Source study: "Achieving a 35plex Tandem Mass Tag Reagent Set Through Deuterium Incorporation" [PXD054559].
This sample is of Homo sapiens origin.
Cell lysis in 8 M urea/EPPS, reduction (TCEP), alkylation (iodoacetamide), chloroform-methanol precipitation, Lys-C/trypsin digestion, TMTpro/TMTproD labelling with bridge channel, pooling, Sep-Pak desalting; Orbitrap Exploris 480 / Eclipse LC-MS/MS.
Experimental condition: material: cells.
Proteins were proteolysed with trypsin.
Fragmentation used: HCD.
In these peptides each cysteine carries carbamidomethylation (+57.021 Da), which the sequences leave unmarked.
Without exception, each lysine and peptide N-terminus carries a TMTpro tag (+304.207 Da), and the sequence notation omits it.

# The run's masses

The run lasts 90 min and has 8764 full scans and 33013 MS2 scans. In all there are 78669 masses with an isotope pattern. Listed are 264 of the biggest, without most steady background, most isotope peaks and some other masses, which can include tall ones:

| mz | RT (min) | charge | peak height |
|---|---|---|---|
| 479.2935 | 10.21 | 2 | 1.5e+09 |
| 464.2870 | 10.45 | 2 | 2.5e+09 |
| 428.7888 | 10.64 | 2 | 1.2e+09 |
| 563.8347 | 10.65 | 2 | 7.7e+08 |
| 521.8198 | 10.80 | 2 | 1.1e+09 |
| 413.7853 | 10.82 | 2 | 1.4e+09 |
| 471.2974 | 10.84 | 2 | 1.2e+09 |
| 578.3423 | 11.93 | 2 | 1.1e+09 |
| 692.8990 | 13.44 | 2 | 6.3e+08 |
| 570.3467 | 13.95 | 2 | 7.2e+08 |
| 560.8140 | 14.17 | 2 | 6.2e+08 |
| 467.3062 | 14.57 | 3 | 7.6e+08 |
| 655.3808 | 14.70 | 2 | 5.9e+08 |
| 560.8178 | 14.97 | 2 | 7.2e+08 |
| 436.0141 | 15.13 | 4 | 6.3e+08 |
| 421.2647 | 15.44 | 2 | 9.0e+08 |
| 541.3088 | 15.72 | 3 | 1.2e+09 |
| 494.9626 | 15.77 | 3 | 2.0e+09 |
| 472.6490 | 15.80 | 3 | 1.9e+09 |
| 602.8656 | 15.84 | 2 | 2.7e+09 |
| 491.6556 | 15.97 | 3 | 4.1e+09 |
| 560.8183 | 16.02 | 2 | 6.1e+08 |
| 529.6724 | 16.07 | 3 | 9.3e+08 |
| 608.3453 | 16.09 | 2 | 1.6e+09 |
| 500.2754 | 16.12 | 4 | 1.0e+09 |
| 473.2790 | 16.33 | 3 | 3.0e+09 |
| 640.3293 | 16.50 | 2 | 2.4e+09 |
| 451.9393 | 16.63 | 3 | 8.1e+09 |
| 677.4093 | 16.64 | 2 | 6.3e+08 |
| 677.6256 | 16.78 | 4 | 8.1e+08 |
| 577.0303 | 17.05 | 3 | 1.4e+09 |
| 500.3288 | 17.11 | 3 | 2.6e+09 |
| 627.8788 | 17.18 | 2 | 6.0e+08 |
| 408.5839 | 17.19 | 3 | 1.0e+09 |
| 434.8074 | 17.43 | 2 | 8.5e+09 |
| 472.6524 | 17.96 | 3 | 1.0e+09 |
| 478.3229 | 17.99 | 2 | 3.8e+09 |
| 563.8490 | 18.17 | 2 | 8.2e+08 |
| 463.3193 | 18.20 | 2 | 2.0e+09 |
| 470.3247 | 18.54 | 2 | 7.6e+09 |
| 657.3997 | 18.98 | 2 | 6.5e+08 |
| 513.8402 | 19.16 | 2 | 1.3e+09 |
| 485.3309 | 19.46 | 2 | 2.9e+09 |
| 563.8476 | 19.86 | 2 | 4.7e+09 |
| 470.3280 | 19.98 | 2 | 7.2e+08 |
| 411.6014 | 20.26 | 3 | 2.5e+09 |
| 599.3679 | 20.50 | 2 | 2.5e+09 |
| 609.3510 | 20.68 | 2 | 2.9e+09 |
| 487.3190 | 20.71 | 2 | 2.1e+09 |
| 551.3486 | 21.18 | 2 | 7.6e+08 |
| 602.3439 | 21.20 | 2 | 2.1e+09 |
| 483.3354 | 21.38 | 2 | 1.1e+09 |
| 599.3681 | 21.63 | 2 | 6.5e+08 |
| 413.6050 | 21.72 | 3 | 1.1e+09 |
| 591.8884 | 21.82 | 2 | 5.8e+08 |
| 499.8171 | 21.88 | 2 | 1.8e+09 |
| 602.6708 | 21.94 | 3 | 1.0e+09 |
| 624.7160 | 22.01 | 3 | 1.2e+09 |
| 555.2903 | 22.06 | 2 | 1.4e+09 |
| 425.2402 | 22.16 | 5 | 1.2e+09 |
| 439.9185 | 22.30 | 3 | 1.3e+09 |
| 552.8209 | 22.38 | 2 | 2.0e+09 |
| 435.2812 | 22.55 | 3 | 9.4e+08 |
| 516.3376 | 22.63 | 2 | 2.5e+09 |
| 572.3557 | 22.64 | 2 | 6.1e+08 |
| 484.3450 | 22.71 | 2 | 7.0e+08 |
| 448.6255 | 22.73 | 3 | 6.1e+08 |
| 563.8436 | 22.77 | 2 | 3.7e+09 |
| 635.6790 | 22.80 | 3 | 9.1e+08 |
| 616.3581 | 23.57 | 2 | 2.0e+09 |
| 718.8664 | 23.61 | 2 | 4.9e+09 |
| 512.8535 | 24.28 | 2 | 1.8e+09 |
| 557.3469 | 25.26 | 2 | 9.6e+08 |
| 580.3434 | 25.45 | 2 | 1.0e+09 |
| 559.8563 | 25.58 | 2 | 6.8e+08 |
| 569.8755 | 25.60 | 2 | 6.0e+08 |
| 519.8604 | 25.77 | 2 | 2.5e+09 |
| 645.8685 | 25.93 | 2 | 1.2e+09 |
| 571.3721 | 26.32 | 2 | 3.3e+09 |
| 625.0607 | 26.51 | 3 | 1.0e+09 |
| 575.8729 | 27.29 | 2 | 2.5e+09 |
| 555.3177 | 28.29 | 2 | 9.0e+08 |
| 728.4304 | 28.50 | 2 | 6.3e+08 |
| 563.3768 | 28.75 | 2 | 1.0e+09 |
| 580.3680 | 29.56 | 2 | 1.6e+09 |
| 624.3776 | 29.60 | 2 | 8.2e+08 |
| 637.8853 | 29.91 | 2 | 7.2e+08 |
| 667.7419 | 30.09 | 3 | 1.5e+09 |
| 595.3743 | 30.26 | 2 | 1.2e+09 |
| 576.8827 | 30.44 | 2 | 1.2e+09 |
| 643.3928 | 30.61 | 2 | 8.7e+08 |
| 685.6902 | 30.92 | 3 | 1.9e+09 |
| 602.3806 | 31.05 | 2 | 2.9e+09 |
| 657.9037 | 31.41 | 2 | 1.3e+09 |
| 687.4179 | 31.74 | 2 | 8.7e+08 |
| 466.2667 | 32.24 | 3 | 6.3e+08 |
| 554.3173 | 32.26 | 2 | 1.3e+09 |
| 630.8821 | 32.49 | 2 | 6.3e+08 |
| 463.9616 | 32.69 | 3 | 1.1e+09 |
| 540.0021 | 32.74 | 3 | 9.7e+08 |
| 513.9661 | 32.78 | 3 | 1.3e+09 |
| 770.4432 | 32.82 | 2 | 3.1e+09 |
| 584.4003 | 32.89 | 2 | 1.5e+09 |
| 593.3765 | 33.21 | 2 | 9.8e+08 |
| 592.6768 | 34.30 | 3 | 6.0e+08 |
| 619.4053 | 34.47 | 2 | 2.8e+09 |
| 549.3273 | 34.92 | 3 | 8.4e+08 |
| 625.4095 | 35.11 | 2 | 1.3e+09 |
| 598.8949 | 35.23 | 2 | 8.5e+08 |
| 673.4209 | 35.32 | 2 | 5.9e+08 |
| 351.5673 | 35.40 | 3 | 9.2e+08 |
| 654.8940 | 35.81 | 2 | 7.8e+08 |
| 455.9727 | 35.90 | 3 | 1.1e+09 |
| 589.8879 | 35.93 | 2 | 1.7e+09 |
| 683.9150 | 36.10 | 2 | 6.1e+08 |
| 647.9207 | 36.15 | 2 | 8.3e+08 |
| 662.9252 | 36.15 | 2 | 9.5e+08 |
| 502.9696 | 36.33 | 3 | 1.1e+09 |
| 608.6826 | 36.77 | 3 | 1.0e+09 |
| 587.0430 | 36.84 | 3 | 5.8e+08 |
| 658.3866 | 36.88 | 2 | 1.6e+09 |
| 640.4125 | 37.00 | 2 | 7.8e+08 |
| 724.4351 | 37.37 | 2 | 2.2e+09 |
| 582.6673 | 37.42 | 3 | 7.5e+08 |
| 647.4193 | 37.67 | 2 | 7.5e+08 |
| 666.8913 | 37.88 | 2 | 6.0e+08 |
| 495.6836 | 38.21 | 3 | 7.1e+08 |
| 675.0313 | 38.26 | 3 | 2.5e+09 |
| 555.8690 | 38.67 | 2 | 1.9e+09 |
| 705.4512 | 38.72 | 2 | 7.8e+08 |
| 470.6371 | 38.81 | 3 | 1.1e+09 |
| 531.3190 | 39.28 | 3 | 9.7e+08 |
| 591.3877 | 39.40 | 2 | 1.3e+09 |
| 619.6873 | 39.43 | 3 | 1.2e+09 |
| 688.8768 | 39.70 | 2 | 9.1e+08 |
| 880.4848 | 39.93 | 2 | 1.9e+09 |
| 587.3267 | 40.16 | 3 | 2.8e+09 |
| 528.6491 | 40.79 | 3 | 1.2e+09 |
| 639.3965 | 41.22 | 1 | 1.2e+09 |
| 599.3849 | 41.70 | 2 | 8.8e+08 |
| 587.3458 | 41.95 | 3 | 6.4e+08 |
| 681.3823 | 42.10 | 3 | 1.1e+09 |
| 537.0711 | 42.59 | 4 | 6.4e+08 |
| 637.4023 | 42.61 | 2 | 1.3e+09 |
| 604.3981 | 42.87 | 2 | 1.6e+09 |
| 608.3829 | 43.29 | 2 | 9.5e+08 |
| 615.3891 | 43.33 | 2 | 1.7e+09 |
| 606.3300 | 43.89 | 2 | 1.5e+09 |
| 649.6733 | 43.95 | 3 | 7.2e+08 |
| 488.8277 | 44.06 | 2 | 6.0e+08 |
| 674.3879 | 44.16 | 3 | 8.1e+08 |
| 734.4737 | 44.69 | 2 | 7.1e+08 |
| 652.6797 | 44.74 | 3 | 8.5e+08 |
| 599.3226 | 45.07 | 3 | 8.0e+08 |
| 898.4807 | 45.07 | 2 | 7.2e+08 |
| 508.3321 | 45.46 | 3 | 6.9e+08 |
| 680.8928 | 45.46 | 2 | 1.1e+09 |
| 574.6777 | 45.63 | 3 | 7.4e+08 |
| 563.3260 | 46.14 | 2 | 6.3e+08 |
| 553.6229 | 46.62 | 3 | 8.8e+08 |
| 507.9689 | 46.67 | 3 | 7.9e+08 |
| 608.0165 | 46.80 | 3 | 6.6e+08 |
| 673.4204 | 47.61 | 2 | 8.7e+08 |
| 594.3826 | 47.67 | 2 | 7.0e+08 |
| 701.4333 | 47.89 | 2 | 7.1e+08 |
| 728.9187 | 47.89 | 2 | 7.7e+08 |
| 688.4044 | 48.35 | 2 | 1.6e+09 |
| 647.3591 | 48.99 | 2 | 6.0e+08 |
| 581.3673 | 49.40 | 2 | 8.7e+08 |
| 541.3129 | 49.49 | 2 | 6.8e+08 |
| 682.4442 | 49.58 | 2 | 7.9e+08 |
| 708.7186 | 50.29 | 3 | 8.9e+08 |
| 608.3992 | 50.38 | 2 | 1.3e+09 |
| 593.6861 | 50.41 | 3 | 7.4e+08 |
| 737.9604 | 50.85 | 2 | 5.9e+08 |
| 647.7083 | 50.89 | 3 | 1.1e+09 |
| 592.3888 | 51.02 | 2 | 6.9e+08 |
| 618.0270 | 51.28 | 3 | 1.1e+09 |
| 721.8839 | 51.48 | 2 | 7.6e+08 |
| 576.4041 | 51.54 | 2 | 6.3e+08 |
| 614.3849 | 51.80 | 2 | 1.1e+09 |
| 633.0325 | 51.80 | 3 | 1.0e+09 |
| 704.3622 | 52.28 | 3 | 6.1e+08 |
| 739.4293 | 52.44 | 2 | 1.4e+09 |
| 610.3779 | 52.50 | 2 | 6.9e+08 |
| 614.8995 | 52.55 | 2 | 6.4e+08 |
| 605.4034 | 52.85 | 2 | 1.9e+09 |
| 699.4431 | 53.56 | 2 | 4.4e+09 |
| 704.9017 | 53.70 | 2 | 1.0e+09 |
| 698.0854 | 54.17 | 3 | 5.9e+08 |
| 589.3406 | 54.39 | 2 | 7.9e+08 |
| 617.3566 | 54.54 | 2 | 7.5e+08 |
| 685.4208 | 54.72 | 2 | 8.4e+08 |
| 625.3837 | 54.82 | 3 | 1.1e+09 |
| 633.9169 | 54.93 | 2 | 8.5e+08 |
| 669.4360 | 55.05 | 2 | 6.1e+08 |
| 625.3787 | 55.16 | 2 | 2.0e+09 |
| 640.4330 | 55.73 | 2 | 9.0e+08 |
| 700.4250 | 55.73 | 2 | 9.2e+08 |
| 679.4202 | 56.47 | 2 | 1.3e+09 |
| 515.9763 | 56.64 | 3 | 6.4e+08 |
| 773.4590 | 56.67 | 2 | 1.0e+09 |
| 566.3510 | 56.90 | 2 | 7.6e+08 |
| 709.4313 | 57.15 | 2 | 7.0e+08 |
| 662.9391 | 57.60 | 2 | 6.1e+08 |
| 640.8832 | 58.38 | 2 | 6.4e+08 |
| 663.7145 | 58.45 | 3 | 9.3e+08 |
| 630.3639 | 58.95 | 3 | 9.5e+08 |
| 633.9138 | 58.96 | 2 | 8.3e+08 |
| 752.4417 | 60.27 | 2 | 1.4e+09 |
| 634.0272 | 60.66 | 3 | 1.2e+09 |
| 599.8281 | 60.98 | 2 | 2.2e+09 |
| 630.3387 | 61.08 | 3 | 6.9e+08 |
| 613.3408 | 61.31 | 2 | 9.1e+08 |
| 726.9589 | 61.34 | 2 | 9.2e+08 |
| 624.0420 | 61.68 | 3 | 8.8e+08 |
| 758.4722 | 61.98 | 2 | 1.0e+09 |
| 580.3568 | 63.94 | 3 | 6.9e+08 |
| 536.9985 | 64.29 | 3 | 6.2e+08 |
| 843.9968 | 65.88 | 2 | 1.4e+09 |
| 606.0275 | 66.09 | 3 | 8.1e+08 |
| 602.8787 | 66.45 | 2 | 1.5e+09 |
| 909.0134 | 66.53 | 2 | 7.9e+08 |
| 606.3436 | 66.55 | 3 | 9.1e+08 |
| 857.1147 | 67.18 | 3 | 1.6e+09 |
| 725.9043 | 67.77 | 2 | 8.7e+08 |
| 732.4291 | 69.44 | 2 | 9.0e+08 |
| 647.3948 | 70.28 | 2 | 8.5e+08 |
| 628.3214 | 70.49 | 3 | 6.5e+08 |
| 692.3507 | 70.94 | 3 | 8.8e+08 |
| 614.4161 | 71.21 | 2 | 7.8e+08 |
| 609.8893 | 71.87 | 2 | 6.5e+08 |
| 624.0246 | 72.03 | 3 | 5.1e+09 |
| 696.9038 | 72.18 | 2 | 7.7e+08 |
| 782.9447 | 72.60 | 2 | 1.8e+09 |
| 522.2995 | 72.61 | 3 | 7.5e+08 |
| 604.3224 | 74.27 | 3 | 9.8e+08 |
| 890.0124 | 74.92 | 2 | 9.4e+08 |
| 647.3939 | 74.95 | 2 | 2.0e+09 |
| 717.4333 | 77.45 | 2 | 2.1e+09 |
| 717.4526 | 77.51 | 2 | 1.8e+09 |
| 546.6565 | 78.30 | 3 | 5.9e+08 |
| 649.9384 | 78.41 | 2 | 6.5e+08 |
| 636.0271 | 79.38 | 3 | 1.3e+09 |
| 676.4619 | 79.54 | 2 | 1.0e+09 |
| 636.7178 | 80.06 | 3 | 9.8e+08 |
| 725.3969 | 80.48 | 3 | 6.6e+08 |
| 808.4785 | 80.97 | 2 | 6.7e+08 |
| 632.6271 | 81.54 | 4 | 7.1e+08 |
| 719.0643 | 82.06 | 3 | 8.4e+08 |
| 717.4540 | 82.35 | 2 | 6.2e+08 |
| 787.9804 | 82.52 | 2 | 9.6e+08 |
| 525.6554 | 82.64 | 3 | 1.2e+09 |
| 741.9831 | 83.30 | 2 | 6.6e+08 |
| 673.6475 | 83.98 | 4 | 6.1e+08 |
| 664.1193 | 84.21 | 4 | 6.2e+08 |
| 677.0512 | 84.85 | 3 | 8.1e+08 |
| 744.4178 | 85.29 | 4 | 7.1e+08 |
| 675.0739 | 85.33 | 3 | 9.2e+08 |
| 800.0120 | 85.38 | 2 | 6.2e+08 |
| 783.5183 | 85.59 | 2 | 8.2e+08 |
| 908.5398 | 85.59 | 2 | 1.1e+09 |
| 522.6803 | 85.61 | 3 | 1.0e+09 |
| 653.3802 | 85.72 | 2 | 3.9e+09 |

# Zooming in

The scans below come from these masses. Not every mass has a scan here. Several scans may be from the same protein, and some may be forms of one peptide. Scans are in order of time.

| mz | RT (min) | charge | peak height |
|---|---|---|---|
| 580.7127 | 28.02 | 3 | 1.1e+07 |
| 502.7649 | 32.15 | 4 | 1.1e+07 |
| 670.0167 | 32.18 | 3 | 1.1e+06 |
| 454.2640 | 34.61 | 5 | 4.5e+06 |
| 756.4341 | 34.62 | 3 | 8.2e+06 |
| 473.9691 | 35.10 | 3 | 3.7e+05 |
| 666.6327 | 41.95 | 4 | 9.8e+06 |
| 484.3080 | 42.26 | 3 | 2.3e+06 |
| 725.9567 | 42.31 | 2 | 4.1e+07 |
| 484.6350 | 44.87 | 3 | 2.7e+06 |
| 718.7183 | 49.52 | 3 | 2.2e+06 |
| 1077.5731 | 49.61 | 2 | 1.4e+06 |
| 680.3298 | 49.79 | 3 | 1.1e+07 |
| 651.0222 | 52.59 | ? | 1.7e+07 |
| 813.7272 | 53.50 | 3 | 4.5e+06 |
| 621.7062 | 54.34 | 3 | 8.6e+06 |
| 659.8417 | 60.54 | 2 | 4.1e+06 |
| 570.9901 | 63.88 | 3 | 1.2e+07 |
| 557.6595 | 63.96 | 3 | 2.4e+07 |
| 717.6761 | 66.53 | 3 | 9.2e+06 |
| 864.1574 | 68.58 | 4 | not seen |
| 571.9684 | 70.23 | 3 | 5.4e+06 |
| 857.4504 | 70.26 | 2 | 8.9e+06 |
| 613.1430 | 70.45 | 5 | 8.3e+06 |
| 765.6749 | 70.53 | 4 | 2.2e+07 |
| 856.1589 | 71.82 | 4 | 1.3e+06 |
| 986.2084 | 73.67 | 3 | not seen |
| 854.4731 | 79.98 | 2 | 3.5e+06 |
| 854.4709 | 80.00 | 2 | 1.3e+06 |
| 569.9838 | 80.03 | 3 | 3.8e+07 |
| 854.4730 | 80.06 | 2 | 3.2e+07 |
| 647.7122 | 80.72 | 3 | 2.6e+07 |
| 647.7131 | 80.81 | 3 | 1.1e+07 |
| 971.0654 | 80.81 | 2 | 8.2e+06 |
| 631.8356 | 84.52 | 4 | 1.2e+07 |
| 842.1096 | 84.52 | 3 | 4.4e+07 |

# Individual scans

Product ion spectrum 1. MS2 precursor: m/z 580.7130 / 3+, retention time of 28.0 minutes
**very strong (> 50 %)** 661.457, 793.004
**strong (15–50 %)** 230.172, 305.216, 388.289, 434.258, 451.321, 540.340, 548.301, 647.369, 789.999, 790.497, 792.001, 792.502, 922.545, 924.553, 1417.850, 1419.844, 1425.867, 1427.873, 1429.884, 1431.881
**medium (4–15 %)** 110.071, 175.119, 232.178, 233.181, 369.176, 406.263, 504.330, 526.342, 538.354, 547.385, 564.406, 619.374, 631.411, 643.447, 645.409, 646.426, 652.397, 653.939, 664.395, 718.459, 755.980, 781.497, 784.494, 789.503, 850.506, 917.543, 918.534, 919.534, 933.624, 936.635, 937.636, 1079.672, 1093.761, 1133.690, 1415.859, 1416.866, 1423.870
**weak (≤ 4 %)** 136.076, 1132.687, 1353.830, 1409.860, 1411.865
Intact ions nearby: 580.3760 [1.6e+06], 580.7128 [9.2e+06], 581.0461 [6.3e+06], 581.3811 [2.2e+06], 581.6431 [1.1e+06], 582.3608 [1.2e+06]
Identified fragments: 451.321 (y1), 564.406 (y2), 661.457 (y3), 1093.761 (y4), 547.385 (y4++), 653.939 (y6++), 434.258 (b1), 548.301 (b2), 647.369 (b3), 1079.672 (b4), 540.340 (b4++), 645.409 (b6++), 643.447 (y3-H2O), 406.263 (a1), 619.374 (a3), 646.426 (internal-NVK), 305.216 (cleaved tag)
Candidates:
1) ENVKPIK (0.99)
From: Remodeling and spacing factor 1 (RSF1, Q96T23)

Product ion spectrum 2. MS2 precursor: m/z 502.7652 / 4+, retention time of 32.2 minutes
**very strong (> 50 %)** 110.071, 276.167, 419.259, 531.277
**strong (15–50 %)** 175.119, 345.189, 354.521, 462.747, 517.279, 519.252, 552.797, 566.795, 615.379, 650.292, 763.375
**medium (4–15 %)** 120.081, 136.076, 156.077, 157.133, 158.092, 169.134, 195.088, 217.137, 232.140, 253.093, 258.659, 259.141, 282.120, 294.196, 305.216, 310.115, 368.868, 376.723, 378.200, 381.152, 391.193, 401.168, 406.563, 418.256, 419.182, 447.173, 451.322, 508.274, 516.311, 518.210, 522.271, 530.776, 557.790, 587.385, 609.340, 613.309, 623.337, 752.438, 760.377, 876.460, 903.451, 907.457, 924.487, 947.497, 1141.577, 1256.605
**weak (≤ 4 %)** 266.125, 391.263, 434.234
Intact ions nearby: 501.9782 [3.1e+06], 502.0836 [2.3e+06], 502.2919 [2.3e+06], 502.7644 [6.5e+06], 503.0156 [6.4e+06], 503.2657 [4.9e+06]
Identified fragments: 175.119 (y1), 276.167 (y2), 391.193 (y3), 519.252 (y4), 650.292 (y5), 763.375 (y6), 876.460 (y7), 947.497 (y8), 1141.577 (y10), 1256.605 (y11), 419.259 (b1), 516.311 (b2), 615.379 (b3), 752.438 (b4), 376.723 (b4++), 434.234 (b5++), 924.487 (b6), 462.747 (b6++), 531.277 (b7++), 354.521 (b7+++), 566.795 (b8++), 378.200 (b8+++), 623.337 (b9++), 158.092 (y1-NH3), 259.141 (y2-NH3), 907.457 (b6-NH3), 522.271 (b7-H2O++), 557.790 (b8-H2O++), 391.263 (a1), 587.385 (a3), 195.088 (internal-GH), 253.093 (internal-HN(deam)), 266.125 (internal-GHA), 310.115 (internal-HN(deam)G), 381.152 (internal-N(deam)GHA), 447.173 (internal-HN(deam)GH), 110.071 (immonium H), 305.216 (cleaved tag)
Candidates:
1) NPVHN(deam)GHALLMQDTR (0.98)
From: Bifunctional 3'-phosphoadenosine 5'-phosphosulfate synthase 2 (PAPSS2, O95340)

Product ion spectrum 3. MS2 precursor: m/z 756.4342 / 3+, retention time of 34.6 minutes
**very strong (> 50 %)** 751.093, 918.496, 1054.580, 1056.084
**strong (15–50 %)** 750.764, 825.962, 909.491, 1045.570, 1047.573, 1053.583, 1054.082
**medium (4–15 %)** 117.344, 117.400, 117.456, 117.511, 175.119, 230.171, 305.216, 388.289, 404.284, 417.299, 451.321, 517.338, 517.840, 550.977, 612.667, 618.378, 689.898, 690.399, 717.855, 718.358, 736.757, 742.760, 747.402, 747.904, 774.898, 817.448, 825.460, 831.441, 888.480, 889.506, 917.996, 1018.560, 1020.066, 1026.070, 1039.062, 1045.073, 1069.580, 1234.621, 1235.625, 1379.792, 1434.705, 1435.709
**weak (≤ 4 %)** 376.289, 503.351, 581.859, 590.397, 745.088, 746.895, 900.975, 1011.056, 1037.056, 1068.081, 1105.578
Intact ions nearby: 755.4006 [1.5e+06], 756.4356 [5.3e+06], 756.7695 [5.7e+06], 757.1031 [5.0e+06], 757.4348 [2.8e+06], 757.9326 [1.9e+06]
Identified fragments: 451.321 (y1), 417.299 (y4++), 517.338 (y6++), 581.859 (y7++), 689.898 (y9++), 747.402 (y10++), 825.460 (y11++), 404.284 (b1), 503.351 (b2), 618.378 (b3), 889.506 (b5), 1105.578 (b7), 1234.621 (b8), 1434.705 (b10), 717.855 (b10++), 590.397 (y2-NH3), 376.289 (a1), 750.764 (parent-NH3+++), 305.216 (cleaved tag), 517.840 (y6++ isotope), 690.399 (y9++ isotope), 747.904 (y10++ isotope), 1235.625 (b8 isotope), 1435.709 (b10 isotope)
Candidates:
1) VVDRDSEEAEIIRK (0.99)
From: Poly [ADP-ribose] polymerase 1 (PARP1, P09874)

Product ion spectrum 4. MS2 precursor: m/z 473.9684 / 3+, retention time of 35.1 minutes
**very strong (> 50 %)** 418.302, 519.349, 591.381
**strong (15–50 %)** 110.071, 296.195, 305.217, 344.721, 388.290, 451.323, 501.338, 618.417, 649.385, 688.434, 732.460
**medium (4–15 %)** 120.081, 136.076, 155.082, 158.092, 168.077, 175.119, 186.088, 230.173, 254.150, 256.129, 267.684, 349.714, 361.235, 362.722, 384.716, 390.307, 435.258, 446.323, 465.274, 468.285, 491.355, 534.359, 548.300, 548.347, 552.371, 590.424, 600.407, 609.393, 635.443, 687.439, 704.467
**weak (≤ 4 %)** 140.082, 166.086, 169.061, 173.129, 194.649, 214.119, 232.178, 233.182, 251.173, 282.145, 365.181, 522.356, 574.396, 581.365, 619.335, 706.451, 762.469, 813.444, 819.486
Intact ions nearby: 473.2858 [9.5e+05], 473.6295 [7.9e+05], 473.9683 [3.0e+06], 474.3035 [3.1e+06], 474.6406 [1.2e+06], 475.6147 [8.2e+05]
Identified fragments: none
Candidates: unknown

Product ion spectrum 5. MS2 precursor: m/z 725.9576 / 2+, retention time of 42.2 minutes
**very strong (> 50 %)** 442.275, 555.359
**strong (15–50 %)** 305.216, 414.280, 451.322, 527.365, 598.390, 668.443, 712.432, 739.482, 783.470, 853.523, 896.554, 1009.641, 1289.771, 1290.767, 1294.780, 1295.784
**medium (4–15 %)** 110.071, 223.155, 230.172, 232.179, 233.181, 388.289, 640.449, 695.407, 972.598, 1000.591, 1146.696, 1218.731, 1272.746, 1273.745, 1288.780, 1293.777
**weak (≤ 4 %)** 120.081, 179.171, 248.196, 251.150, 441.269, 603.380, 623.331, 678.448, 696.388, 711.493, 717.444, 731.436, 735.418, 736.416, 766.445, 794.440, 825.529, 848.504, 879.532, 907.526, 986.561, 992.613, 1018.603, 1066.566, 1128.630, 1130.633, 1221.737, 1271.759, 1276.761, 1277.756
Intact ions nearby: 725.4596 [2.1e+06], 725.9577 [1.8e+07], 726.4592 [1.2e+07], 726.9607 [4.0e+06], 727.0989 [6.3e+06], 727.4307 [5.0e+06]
Identified fragments: 451.322 (y1), 598.390 (y2), 712.432 (y3), 783.470 (y4), 896.554 (y5), 1009.641 (y6), 442.275 (b1), 555.359 (b2), 668.443 (b3), 739.482 (b4), 853.523 (b5), 1000.591 (b6), 695.407 (y3-NH3), 766.445 (y4-NH3), 879.532 (y5-NH3), 992.613 (y6-NH3), 414.280 (a1), 527.365 (a2), 640.449 (a3), 825.529 (a5), 972.598 (a6), 717.444 (parent-NH3++), 110.071 (immonium H), 120.081 (immonium F), 305.216 (cleaved tag)
Candidates:
1) HILANFK (0.99)
From: Translationally-controlled tumor protein (TPT1, P13693) (or a close relative)

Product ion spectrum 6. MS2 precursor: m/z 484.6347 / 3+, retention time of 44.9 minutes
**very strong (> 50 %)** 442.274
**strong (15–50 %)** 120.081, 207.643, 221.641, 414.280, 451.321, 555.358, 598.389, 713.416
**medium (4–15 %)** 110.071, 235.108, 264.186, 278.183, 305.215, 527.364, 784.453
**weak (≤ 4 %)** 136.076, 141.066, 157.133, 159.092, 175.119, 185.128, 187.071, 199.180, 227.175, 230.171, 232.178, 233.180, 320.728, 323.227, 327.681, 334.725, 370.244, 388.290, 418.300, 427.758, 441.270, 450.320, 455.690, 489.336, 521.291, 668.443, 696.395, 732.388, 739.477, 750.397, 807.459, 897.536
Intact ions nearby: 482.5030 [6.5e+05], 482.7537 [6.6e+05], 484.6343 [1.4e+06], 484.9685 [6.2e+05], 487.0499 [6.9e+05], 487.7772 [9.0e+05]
Against scan 5, the neutral mass is about 0.98 Da heavier. Recurring here: scan 5's b1, b2, b3, b4, y1 and y2. Shifted by that mass: that scan's y3 to 713.416, y4 to 784.453, y5 to 897.536.
Identified fragments: 451.321 (y1), 598.389 (y2), 713.416 (y3), 784.453 (y4), 897.536 (y5), 442.274 (b1), 221.641 (b1++), 555.358 (b2), 278.183 (b2++), 668.443 (b3), 334.725 (b3++), 739.477 (b4), 370.244 (b4++), 427.758 (b5++), 696.395 (y3-NH3), 414.280 (a1), 527.364 (a2), 157.133 (internal-LA-CO), 185.128 (internal-LA), 187.071 (internal-AN(deam)), 199.180 (internal-IL-CO), 227.175 (internal-IL), 110.071 (immonium H), 120.081 (immonium F), 305.215 (cleaved tag)
Candidates:
1) HILAN(deam)FK (0.99)
From: Translationally-controlled tumor protein (TPT1, P13693) (or a close relative)

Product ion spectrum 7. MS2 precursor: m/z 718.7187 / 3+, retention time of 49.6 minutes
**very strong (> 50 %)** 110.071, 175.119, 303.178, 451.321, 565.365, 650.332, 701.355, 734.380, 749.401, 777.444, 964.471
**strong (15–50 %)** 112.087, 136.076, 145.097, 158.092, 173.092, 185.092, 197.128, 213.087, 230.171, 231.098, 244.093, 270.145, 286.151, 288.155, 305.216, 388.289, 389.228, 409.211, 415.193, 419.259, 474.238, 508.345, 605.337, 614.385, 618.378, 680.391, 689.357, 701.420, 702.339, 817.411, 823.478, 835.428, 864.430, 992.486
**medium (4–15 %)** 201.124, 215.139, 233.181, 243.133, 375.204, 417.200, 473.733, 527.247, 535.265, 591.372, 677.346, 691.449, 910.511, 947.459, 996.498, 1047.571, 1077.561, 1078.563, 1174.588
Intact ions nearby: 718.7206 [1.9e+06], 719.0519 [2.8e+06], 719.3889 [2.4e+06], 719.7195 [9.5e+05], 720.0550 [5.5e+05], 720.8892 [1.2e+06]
Identified fragments: 451.321 (y1), 508.345 (y2), 565.365 (y3), 680.391 (y4), 777.444 (y5), 389.228 (y5++), 419.259 (b1), 605.337 (b2), 734.380 (b3), 835.428 (b4), 964.471 (b5), 1077.561 (b6), 817.411 (b4-H2O), 305.216 (cleaved tag), 1078.563 (b6 isotope)
Candidates:
1) NWETEITAQPDGGK (0.99)
From: Tetranectin (CLEC3B, P05452)
Further peaks fit a co-eluting peptide: TDGFAEAIHSPQVAGVPR, 3+, precursor 719.39. Ions: 175.119 (y1), 823.478 (y8), 910.511 (y9), 996.498 (b7), 1047.571 (y10)

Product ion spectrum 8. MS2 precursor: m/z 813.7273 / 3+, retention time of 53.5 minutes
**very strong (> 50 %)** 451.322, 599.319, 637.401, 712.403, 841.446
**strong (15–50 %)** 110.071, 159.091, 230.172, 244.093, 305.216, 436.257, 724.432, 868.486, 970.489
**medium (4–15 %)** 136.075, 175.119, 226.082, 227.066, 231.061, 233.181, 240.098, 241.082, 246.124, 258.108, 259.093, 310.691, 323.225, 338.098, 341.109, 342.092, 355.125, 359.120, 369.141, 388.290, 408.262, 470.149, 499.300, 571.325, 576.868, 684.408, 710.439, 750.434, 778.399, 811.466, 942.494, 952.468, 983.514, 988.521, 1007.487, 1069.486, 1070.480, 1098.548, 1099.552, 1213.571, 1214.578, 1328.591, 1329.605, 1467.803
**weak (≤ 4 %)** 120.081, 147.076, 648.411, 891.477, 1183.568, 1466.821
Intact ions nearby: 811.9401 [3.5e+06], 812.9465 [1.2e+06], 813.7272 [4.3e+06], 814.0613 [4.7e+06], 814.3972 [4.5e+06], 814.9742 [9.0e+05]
Identified fragments: 451.322 (y1), 637.401 (y2), 724.432 (y3), 811.466 (y4), 868.486 (y5), 983.514 (y6), 436.257 (b1), 599.319 (b2), 712.403 (b3), 841.446 (b4), 970.489 (b5), 1098.548 (b6), 1213.571 (b7), 1328.591 (b8), 310.691 (y2-NH3++), 408.262 (a1), 571.325 (a2), 684.408 (a3), 942.494 (a5), 231.061 (internal-DD), 240.098 (internal-EQ-H2O), 241.082 (internal-EE-H2O), 244.093 (internal-QD), 258.108 (internal-EQ), 259.093 (internal-EE), 359.120 (internal-QDD), 136.075 (immonium Y), 159.091 (immonium W), 305.216 (cleaved tag), 1099.552 (b6 isotope), 1214.578 (b7 isotope)
Candidates:
1) MYIEEQDDQDGSSWK (0.99)
From: Remodeling and spacing factor 1 (RSF1, Q96T23)

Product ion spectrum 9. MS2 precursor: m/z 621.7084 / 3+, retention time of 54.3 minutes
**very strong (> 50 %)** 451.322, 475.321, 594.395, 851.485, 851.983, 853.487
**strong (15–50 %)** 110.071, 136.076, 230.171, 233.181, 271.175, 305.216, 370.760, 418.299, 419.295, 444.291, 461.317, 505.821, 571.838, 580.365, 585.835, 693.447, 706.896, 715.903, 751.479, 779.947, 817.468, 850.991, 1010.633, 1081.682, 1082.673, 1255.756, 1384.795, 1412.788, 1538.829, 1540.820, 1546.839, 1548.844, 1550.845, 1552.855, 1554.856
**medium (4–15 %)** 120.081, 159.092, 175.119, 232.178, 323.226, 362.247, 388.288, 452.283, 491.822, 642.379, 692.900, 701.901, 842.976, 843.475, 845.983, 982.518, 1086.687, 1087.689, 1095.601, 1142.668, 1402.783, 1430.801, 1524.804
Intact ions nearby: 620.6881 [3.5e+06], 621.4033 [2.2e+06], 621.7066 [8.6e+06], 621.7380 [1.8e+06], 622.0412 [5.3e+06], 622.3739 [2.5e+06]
Identified fragments: 451.322 (y1), 580.365 (y2), 693.447 (y3), 853.487 (y4), 982.518 (y5), 1095.601 (y6), 1402.783 (y9), 701.901 (y9++), 461.317 (b1), 1010.633 (b6), 505.821 (b6++), 585.835 (b7++), 642.379 (b8++), 1412.788 (b9), 706.896 (b9++), 1384.795 (y9-H2O), 692.900 (y9-H2O++), 271.175 (b2-NH3++), 751.479 (b4-NH3), 305.216 (cleaved tag)
Candidates:
1) RPPILECLEK (0.99)
From: Remodeling and spacing factor 1 (RSF1, Q96T23)

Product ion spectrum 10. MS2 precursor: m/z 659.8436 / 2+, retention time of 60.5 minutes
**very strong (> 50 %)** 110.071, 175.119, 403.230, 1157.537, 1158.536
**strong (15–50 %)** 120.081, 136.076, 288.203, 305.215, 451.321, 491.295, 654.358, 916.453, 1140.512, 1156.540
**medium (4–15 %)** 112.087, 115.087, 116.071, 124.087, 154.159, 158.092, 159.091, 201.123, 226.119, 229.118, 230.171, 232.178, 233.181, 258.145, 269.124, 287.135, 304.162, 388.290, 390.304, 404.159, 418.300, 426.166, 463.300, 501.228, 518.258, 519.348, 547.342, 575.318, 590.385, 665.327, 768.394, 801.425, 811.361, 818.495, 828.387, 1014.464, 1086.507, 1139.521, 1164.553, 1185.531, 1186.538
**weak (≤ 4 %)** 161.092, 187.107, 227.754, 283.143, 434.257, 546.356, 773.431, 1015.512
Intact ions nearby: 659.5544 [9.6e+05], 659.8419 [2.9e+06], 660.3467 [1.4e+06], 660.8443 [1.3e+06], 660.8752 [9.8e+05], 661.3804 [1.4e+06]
Identified fragments: 175.119 (y1), 304.162 (y2), 403.230 (y3), 518.258 (y4), 665.327 (y5), 828.387 (y6), 491.295 (b1), 654.358 (b2), 801.425 (b3), 916.453 (b4), 158.092 (y1-NH3), 287.135 (y2-NH3), 501.228 (y4-NH3), 811.361 (y6-NH3), 463.300 (a1), 773.431 (a3), 426.166 (internal-YFD), 112.087 (immonium R-NH3), 120.081 (immonium F), 136.076 (immonium Y), 159.091 (immonium W), 305.215 (cleaved tag)
Candidates:
1) WYFDVER (0.99)
From: Kunitz-type protease inhibitor 2 (SPINT2, O43291)

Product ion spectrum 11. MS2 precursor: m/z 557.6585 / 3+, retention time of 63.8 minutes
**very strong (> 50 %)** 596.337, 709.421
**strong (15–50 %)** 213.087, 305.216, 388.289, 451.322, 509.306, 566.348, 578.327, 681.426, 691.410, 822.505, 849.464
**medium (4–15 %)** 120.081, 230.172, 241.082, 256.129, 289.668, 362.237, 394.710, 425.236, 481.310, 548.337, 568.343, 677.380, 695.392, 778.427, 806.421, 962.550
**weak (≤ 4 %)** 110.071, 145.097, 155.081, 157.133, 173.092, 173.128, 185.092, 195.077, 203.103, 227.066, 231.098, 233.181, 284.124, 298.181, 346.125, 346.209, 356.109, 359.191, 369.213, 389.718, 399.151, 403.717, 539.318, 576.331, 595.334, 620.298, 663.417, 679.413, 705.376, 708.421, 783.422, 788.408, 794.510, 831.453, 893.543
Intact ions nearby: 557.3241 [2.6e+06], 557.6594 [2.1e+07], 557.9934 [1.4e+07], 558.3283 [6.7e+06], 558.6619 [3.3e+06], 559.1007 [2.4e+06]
Identified fragments: 451.322 (y1), 566.348 (y2), 695.392 (y3), 778.427 (y4), 389.718 (y4++), 849.464 (y5), 425.236 (y5++), 962.550 (y6), 362.237 (b1), 509.306 (b2), 596.337 (b3), 709.421 (b4), 822.505 (b5), 893.543 (b6), 548.337 (y2-H2O), 677.380 (y3-H2O), 831.453 (y5-H2O), 578.327 (b3-H2O), 691.410 (b4-H2O), 481.310 (a2), 568.343 (a3), 681.426 (a4), 794.510 (a5), 155.081 (internal-AT(-h2o)), 185.092 (internal-T(-h2o)E-CO), 195.077 (internal-T(-h2o)E-H2O), 213.087 (internal-T(-h2o)E), 284.124 (internal-AT(-h2o)E), 399.151 (internal-AT(-h2o)ED), 120.081 (immonium F), 305.216 (cleaved tag)
Candidates:
1) GFSLLAT(-h2o)EDK (0.85)
From: Poly [ADP-ribose] polymerase 1 (PARP1, P09874)

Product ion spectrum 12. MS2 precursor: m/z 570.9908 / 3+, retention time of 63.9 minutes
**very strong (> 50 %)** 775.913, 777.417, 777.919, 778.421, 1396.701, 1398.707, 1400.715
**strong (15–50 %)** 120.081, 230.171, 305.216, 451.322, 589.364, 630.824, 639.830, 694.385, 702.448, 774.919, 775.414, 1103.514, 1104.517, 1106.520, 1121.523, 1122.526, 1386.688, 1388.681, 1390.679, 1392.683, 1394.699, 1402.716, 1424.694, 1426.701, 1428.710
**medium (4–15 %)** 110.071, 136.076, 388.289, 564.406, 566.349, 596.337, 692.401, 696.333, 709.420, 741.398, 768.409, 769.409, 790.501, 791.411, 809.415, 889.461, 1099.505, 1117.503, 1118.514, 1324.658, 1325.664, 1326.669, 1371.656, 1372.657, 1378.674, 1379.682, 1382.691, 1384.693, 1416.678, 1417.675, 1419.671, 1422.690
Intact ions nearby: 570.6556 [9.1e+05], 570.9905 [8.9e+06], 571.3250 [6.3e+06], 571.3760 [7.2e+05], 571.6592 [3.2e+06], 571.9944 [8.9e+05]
Identified fragments: 451.322 (y1), 566.349 (y2), 889.461 (y5), 596.337 (b3), 709.420 (b4), 120.081 (immonium F), 305.216 (cleaved tag)
Candidates:
1) GFSLLATEDK and a sodium ion in place of a proton (+21.982 Da), position not fixed by the fragments (0.40)
From: Poly [ADP-ribose] polymerase 1 (PARP1, P09874), if the peptide is right

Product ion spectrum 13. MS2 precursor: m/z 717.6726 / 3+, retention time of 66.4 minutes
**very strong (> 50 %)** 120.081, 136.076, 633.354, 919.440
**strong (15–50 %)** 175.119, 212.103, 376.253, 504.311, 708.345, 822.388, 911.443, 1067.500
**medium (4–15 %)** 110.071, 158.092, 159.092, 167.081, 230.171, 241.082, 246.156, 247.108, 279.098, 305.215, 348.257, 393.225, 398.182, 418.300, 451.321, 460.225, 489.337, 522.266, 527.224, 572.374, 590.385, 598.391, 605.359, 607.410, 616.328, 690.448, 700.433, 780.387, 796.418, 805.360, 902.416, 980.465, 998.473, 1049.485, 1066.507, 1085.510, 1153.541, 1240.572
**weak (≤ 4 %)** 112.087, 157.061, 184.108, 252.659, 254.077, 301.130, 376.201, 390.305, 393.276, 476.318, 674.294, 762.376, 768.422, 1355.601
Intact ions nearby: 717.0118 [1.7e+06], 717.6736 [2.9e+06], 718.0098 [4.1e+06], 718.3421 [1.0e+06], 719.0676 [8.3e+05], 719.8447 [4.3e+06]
Identified fragments: 175.119 (y1), 246.156 (y2), 393.225 (y3), 522.266 (y4), 708.345 (y5), 822.388 (y6), 919.440 (y7), 460.225 (y7++), 1066.507 (y8), 1153.541 (y9), 1240.572 (y10), 1355.601 (y11), 376.253 (b1), 504.311 (b2), 633.354 (b3), 796.418 (b4), 911.443 (b5), 998.473 (b6), 1085.510 (b7), 158.092 (y1-NH3), 376.201 (y3-NH3), 805.360 (y6-NH3), 902.416 (y7-NH3), 1049.485 (y8-NH3), 616.328 (b3-NH3), 980.465 (b6-H2O), 1067.500 (b7-H2O), 348.257 (a1), 476.318 (a2), 605.359 (a3), 768.422 (a4), 184.108 (internal-PN-CO), 212.103 (internal-PN), 279.098 (internal-YD), 301.130 (internal-NW), 398.182 (internal-PNW), 527.224 (internal-PNWE), 674.294 (internal-PNWEF), 112.087 (immonium R-NH3), 120.081 (immonium F), 136.076 (immonium Y), 159.092 (immonium W), 305.215 (cleaved tag)
Candidates:
1) AQEYDSSFPNWEFAR (0.99)
From: Kinesin-like protein KIF2C (KIF2C, Q99661)

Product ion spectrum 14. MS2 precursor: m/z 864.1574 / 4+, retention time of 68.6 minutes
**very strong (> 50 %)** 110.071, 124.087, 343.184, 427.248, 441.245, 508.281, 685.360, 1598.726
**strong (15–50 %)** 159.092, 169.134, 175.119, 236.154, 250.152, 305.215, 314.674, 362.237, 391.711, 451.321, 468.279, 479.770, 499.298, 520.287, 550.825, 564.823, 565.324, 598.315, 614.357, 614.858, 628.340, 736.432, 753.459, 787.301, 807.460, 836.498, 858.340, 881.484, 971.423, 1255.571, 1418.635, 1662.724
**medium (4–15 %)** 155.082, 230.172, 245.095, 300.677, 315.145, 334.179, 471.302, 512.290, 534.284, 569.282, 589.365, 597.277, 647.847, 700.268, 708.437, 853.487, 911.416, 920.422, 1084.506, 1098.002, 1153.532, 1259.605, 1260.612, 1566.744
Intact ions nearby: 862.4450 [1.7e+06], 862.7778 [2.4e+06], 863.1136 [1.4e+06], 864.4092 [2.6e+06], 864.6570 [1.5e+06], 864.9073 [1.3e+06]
Identified fragments: 175.119 (y1), 700.268 (y5), 787.301 (y6), 858.340 (y7), 971.423 (y8), 1084.506 (y9), 1255.571 (y11), 1418.635 (y12), 1662.724 (y14), 362.237 (b1), 499.298 (b2), 250.152 (b2++), 628.340 (b3), 314.674 (b3++), 685.360 (b4), 343.184 (b4++), 391.711 (b5++), 881.484 (b6), 441.245 (b6++), 534.284 (b7++), 598.315 (b8++), 647.847 (b9++), 1598.726 (y14-CH4SO), 334.179 (b4-H2O++), 1566.744 (b11-NH3), 471.302 (a2), 853.487 (a6), 155.082 (internal-GP), 245.095 (internal-PM(ox)), 315.145 (internal-WQ), 110.071 (immonium H), 159.092 (immonium W), 305.215 (cleaved tag)
Candidates:
1) GHEGPVWQVAW(diox)AHPM(ox)YGNILASCSYDR (0.85)
From: Protein SEC13 homolog (SEC13, P55735)

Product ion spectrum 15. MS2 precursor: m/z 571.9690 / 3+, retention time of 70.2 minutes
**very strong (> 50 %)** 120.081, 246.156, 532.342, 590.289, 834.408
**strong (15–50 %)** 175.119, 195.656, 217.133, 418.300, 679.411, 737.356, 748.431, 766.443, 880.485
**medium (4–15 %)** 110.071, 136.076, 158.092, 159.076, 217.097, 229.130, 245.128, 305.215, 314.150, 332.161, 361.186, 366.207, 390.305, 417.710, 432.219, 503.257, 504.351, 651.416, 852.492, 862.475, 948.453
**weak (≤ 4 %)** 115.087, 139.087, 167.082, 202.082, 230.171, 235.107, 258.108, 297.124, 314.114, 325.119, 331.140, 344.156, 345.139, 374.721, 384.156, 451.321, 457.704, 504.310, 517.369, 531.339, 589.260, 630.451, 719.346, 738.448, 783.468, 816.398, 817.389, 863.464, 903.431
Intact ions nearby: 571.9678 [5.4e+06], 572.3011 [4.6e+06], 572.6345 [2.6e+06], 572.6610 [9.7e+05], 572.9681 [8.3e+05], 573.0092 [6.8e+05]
Identified fragments: 175.119 (y1), 246.156 (y2), 361.186 (y3), 432.219 (y4), 503.257 (y5), 590.289 (y6), 737.356 (y7), 834.408 (y8), 417.710 (y8++), 948.453 (y9), 418.300 (b1), 532.342 (b2), 679.411 (b3), 766.443 (b4), 880.485 (b5), 158.092 (y1-NH3), 229.130 (y2-NH3), 344.156 (y3-NH3), 719.346 (y7-H2O), 816.398 (y8-H2O), 817.389 (y8-NH3), 748.431 (b4-H2O), 862.475 (b5-H2O), 863.464 (b5-NH3), 390.305 (a1), 504.351 (a2), 651.416 (a3), 738.448 (a4), 852.492 (a5), 159.076 (internal-SA), 202.082 (internal-SN), 217.097 (internal-FS-H2O), 217.133 (internal-PF-CO), 235.107 (internal-FS), 245.128 (internal-PF), 258.108 (internal-AAD), 314.150 (internal-PFS-H2O), 332.161 (internal-PFS), 345.139 (internal-SAAD), 589.260 (internal-PFSAAD), 120.081 (immonium F), 305.215 (cleaved tag)
Candidates:
1) INFSNPFSAADAR (0.99)
From: Calcipressin-1 (RCAN1, P53805)

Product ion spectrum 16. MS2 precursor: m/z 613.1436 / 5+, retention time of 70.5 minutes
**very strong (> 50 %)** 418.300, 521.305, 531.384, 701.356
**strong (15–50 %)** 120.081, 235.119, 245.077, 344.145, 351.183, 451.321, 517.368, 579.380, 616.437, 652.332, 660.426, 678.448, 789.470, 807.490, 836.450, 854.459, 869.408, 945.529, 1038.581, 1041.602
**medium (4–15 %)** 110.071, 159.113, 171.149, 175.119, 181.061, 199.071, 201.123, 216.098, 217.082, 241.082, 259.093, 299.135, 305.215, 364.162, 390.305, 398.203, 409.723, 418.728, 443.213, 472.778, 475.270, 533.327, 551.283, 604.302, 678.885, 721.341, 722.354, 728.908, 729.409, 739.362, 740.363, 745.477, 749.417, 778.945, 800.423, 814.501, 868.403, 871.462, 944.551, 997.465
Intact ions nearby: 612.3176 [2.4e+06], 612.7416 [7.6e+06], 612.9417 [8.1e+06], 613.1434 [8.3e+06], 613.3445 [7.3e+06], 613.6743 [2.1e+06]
Identified fragments: 451.321 (y1), 579.380 (y2), 678.448 (y3), 807.490 (y4), 944.551 (y5), 472.778 (y5++), 1041.602 (y6), 521.305 (y6++), 728.908 (y10++), 418.300 (b1), 531.384 (b2), 660.426 (b3), 789.470 (b4), 945.529 (b6-H2O), 390.305 (a1), 344.145 (internal-VDE), 364.162 (internal-PHE), 443.213 (internal-VDEV), 110.071 (immonium H), 305.215 (cleaved tag), 729.409 (y10++ isotope)
Candidates:
1) LIEESSVDEVVVTNTVPHEVQK isolated at M+2 (0.95)
From: Phosphoribosyl pyrophosphate synthase-associated protein 1 (PRPSAP1, Q14558)

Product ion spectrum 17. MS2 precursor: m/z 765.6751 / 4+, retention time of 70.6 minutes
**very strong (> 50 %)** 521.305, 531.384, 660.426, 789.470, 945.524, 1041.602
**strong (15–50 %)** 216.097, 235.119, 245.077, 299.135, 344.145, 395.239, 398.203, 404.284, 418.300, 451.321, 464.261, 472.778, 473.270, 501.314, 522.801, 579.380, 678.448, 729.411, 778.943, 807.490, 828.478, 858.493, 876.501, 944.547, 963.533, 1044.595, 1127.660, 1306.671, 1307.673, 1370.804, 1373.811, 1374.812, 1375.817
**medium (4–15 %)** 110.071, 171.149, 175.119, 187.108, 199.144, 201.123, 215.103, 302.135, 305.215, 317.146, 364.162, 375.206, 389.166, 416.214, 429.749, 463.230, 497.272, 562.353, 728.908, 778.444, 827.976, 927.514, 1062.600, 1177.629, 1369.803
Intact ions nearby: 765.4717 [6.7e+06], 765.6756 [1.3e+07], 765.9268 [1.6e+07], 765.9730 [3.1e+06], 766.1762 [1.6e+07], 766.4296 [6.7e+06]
Identified fragments: 451.321 (y1), 579.380 (y2), 678.448 (y3), 807.490 (y4), 944.547 (y5), 472.778 (y5++), 1041.602 (y6), 521.305 (y6++), 728.908 (y10++), 778.444 (y11++), 827.976 (y12++), 418.300 (b1), 531.384 (b2), 660.426 (b3), 789.470 (b4), 876.501 (b5), 963.533 (b6), 1062.600 (b7), 1177.629 (b8), 1306.671 (b9), 562.353 (y2-NH3), 464.261 (y5-NH3++), 858.493 (b5-H2O), 945.524 (b6-H2O), 1044.595 (b7-H2O), 171.149 (internal-VV-CO), 187.108 (internal-SV), 199.144 (internal-VV), 201.123 (internal-VT), 215.103 (internal-VD), 216.097 (internal-TN), 235.119 (internal-PH), 245.077 (internal-DE), 299.135 (internal-TNT-H2O), 302.135 (internal-SVD), 317.146 (internal-TNT), 344.145 (internal-VDE), 364.162 (internal-PHE), 389.166 (internal-SSVD), 416.214 (internal-VTNT), 463.230 (internal-VPHE), 110.071 (immonium H), 305.215 (cleaved tag), 729.411 (y10++ isotope), 778.943 (y11++ isotope), 828.478 (y12++ isotope), 1307.673 (b9 isotope)
Candidates:
1) LIEESSVDEVVVTNTVPHEVQK (0.99)
From: Phosphoribosyl pyrophosphate synthase-associated protein 1 (PRPSAP1, Q14558)

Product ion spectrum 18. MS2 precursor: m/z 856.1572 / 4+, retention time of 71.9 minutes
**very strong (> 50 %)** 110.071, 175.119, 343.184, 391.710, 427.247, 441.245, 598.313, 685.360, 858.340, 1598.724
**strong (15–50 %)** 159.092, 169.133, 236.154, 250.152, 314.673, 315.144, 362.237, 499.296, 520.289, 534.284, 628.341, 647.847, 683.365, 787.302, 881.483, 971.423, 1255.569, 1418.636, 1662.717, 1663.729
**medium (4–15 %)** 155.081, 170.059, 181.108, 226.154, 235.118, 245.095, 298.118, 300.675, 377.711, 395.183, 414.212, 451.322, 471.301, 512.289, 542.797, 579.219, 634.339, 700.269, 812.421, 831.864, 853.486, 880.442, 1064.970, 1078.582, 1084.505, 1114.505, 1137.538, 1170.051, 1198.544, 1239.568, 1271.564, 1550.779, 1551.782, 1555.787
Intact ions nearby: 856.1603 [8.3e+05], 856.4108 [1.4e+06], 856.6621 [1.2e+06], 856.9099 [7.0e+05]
Against scan 14, this peptide measures about 32.00 Da lighter. The peaks in common include scan 14's y5, y6, y7, y8, y9, y11, y12 and y14.
Identified fragments: 175.119 (y1), 700.269 (y5), 787.302 (y6), 858.340 (y7), 971.423 (y8), 1084.505 (y9), 1198.544 (y10), 1255.569 (y11), 1418.636 (y12), 1662.717 (y14), 831.864 (y14++), 362.237 (b1), 499.296 (b2), 250.152 (b2++), 628.341 (b3), 314.673 (b3++), 685.360 (b4), 343.184 (b4++), 391.710 (b5++), 881.483 (b6), 441.245 (b6++), 534.284 (b7++), 598.313 (b8++), 647.847 (b9++), 683.365 (b10++), 1551.782 (b11), 880.442 (b13++), 1598.724 (y14-CH4SO), 471.301 (a2), 853.486 (a6), 155.081 (internal-GP), 235.118 (internal-HP), 245.095 (internal-PM(ox)), 315.144 (internal-WQ), 395.183 (internal-WAH), 414.212 (internal-VWQ), 579.219 (internal-PM(ox)YGN), 110.071 (immonium H), 159.092 (immonium W), 1663.729 (y14 isotope)
Candidates:
1) GHEGPVWQVAWAHPM(ox)YGNILASCSYDR (0.99)
From: Protein SEC13 homolog (SEC13, P55735)

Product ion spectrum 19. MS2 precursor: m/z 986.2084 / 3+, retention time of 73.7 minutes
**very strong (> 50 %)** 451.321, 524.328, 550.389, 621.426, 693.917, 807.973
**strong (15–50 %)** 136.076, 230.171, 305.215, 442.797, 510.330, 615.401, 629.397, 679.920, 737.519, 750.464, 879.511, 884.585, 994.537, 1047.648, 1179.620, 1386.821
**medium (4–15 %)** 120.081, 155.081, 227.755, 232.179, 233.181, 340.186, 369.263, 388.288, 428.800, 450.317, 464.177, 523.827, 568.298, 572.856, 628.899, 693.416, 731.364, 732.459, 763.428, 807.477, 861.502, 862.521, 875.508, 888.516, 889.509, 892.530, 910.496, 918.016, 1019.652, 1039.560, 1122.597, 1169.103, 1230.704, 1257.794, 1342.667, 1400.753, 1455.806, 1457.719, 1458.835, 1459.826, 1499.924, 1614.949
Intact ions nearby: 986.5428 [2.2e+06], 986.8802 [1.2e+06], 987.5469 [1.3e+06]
Identified fragments: 451.321 (y1), 550.389 (y2), 621.426 (y3), 750.464 (y4), 879.511 (y5), 994.537 (y6), 1122.597 (y7), 1179.620 (y8), 1457.719 (y10), 737.519 (b1), 369.263 (b1++), 884.585 (b2), 442.797 (b2++), 1047.648 (b3), 524.328 (b3++), 572.856 (b4++), 1257.794 (b5), 629.397 (b5++), 1386.821 (b6), 693.917 (b6++), 1499.924 (b7), 1614.949 (b8), 807.973 (b8++), 889.509 (b9++), 918.016 (b10++), 1039.560 (b12++), 732.459 (y4-H2O), 861.502 (y5-H2O), 1019.652 (a3), 340.186 (internal-PLE), 464.177 (internal-DYGQ), 568.298 (internal-PLEID), 731.364 (internal-PLEIDY), 120.081 (immonium F), 136.076 (immonium Y), 305.215 (cleaved tag)
Candidates:
1) KFYPLEIDYGQDEEAVK (0.99)
From: Poly [ADP-ribose] polymerase 1 (PARP1, P09874)

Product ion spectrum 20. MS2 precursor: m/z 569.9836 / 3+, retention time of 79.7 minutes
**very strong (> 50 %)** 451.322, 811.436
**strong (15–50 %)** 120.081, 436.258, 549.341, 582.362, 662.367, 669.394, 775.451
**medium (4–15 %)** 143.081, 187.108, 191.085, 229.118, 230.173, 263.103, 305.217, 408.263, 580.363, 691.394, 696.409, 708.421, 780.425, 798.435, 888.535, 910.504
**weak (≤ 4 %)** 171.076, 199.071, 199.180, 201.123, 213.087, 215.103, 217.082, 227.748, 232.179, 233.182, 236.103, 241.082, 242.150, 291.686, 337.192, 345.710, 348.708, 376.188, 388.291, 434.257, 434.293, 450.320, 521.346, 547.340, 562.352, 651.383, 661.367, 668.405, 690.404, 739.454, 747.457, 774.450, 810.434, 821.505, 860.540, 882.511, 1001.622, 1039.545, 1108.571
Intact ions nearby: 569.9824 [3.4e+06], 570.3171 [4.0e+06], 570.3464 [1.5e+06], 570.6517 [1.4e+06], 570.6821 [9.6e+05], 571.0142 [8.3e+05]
Identified fragments: 451.322 (y1), 582.362 (y2), 291.686 (y2++), 669.394 (y3), 798.435 (y4), 436.258 (b1), 549.341 (b2), 696.409 (b3), 811.436 (b4), 910.504 (b5), 1039.545 (b6), 434.293 (y1-NH3), 651.383 (y3-H2O), 780.425 (y4-H2O), 1108.571 (b7-H2O), 408.263 (a1), 521.346 (a2), 882.511 (a5), 187.108 (internal-DV-CO), 199.071 (internal-ES-H2O), 201.123 (internal-VE-CO), 215.103 (internal-DV), 217.082 (internal-ES), 229.118 (internal-VE), 263.103 (internal-FD), 376.188 (internal-IFD), 120.081 (immonium F), 305.217 (cleaved tag)
Candidates:
1) MIFDVESMK (0.99)
From: Poly [ADP-ribose] polymerase 1 (PARP1, P09874)

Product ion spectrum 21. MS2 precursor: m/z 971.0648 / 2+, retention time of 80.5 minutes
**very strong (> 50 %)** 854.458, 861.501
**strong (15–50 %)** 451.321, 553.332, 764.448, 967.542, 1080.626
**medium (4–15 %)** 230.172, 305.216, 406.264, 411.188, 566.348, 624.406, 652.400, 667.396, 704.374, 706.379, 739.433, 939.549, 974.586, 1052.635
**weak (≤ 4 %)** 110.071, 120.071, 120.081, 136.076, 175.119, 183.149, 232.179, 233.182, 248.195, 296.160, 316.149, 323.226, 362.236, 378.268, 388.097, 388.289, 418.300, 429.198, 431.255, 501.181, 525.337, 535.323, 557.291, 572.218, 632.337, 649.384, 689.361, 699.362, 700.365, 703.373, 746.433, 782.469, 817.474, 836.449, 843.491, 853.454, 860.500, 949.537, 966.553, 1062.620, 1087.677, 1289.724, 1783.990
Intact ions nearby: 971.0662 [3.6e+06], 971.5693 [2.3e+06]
Identified fragments: 451.321 (y1), 566.348 (y2), 667.396 (y3), 764.448 (y4), 861.501 (y5), 974.586 (y6), 1087.677 (y7), 1289.724 (y9), 406.264 (b1), 553.332 (b2), 652.400 (b3), 739.433 (b4), 854.458 (b5), 967.542 (b6), 1080.626 (b7), 649.384 (y3-H2O), 746.433 (y4-H2O), 843.491 (y5-H2O), 535.323 (b2-H2O), 836.449 (b5-H2O), 949.537 (b6-H2O), 1062.620 (b7-H2O), 378.268 (a1), 525.337 (a2), 624.406 (a3), 939.549 (a6), 1052.635 (a7), 296.160 (internal-PPT), 316.149 (internal-SDL), 411.188 (internal-PPTD), 120.081 (immonium F), 305.216 (cleaved tag)
Candidates:
1) TFVSDLLPPTDK (0.99)
From: HEAT repeat-containing protein 3 (HEATR3, Q7Z4Q2)

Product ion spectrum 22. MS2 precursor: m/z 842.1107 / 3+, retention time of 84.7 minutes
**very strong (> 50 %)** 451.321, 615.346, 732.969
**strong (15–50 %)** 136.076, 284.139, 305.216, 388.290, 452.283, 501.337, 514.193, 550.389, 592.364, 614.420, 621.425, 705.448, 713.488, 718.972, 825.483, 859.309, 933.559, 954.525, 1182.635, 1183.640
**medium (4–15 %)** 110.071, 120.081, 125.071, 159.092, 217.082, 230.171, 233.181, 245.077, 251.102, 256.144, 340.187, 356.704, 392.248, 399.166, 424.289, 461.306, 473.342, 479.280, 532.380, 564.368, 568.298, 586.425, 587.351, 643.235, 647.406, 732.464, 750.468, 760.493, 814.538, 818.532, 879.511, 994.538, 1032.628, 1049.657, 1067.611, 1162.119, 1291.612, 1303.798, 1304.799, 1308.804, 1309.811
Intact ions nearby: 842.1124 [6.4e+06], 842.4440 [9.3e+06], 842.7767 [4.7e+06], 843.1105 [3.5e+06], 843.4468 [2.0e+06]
Compared with scan 19, the neutral mass is about 432.29 Da lighter. Shared peaks include scan 19's y1, y2, y3, y4, y5 and y6. Moved by the same mass: scan 19's b2 to 452.283 (b1 here), b3 to 615.346 (b2 here), b5 to 825.483 (b4 here), b6 to 954.525 (b5 here), b7 to 1067.611 (b6 here).
Identified fragments: 451.321 (y1), 550.389 (y2), 621.425 (y3), 750.468 (y4), 879.511 (y5), 994.538 (y6), 452.283 (b1), 615.346 (b2), 825.483 (b4), 954.525 (b5), 1067.611 (b6), 1182.635 (b7), 532.380 (y2-H2O), 732.464 (y4-H2O), 424.289 (a1), 587.351 (a2), 340.187 (internal-PLE), 568.298 (internal-PLEID), 120.081 (immonium F), 136.076 (immonium Y), 305.216 (cleaved tag), 1183.640 (b7 isotope)
Candidates:
1) FYPLEIDYGQDEEAVK (0.99)
From: Poly [ADP-ribose] polymerase 1 (PARP1, P09874)

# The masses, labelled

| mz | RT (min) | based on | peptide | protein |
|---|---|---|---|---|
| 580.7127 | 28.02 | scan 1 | ENVKPIK | RSF1 |
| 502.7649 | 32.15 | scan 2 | NPVHN(deam)GHALLMQDTR | PAPSS2 |
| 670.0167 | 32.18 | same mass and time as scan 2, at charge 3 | NPVHN(deam)GHALLMQDTR | PAPSS2 |
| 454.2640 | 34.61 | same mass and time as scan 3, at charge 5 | VVDRDSEEAEIIRK | PARP1 |
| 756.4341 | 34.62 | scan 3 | VVDRDSEEAEIIRK | PARP1 |
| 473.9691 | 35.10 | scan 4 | not assigned | - |
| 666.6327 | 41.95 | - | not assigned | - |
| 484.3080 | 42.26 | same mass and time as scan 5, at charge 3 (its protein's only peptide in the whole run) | HILANFK | TPT1 (or a close relative) (rests on one peptide) |
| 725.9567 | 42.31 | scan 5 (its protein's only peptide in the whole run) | HILANFK | TPT1 (or a close relative) (rests on one peptide) |
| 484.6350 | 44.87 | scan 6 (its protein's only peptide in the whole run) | HILAN(deam)FK | TPT1 (or a close relative) (rests on one peptide) |
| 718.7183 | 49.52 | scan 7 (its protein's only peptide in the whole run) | NWETEITAQPDGGK | CLEC3B (rests on one peptide) |
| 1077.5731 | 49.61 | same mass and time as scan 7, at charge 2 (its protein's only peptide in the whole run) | NWETEITAQPDGGK | CLEC3B (rests on one peptide) |
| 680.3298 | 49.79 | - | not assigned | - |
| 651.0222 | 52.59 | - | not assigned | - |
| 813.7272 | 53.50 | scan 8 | MYIEEQDDQDGSSWK | RSF1 |
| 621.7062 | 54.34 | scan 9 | RPPILECLEK | RSF1 |
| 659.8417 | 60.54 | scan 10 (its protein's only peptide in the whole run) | WYFDVER | SPINT2 (rests on one peptide) |
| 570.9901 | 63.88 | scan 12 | GFSLLATEDK + a sodium ion in place of a proton (+21.982 Da) (site open) (only a guess) | PARP1, if the peptide is right |
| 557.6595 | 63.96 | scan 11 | GFSLLAT(-h2o)EDK | PARP1 |
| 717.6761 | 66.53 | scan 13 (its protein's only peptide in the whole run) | AQEYDSSFPNWEFAR | KIF2C (rests on one peptide) |
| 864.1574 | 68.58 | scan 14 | GHEGPVWQVAW(diox)AHPM(ox)YGNILASCSYDR | SEC13 |
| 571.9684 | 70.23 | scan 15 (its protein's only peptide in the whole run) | INFSNPFSAADAR | RCAN1 (rests on one peptide) |
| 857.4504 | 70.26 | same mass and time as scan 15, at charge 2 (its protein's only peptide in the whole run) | INFSNPFSAADAR | RCAN1 (rests on one peptide) |
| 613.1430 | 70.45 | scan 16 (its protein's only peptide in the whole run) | LIEESSVDEVVVTNTVPHEVQK isolated at M+2 | PRPSAP1 (rests on one peptide) |
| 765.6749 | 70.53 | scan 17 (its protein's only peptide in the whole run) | LIEESSVDEVVVTNTVPHEVQK | PRPSAP1 (rests on one peptide) |
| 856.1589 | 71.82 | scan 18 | GHEGPVWQVAWAHPM(ox)YGNILASCSYDR | SEC13 |
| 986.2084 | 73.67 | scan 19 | KFYPLEIDYGQDEEAVK | PARP1 |
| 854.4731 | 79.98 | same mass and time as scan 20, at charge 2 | MIFDVESMK | PARP1 |
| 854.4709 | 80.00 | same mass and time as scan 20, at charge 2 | MIFDVESMK | PARP1 |
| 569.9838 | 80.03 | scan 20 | MIFDVESMK | PARP1 |
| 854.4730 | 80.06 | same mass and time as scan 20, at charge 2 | MIFDVESMK | PARP1 |
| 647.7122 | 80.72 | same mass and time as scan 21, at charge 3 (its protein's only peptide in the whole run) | TFVSDLLPPTDK | HEATR3 (rests on one peptide) |
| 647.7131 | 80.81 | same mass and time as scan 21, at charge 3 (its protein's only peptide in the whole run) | TFVSDLLPPTDK | HEATR3 (rests on one peptide) |
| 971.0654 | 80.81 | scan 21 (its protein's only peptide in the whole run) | TFVSDLLPPTDK | HEATR3 (rests on one peptide) |
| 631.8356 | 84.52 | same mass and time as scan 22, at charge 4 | FYPLEIDYGQDEEAVK | PARP1 |
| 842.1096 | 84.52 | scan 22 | FYPLEIDYGQDEEAVK | PARP1 |

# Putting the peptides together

- Scans 1, 8 and 9: 3 peptides of Remodeling and spacing factor 1 (RSF1, Q96T23). These scans cover residues 175-189, 317-323 and 578-587 of its 1441 residues.
- Scans 3, 11, 19, 20 and 22: 5 peptides of Poly [ADP-ribose] polymerase 1 (PARP1, P09874). These scans cover residues 183-192, 637-653, 675-683 and 803-816 of its 1014 residues. Scan 12 may belong here too.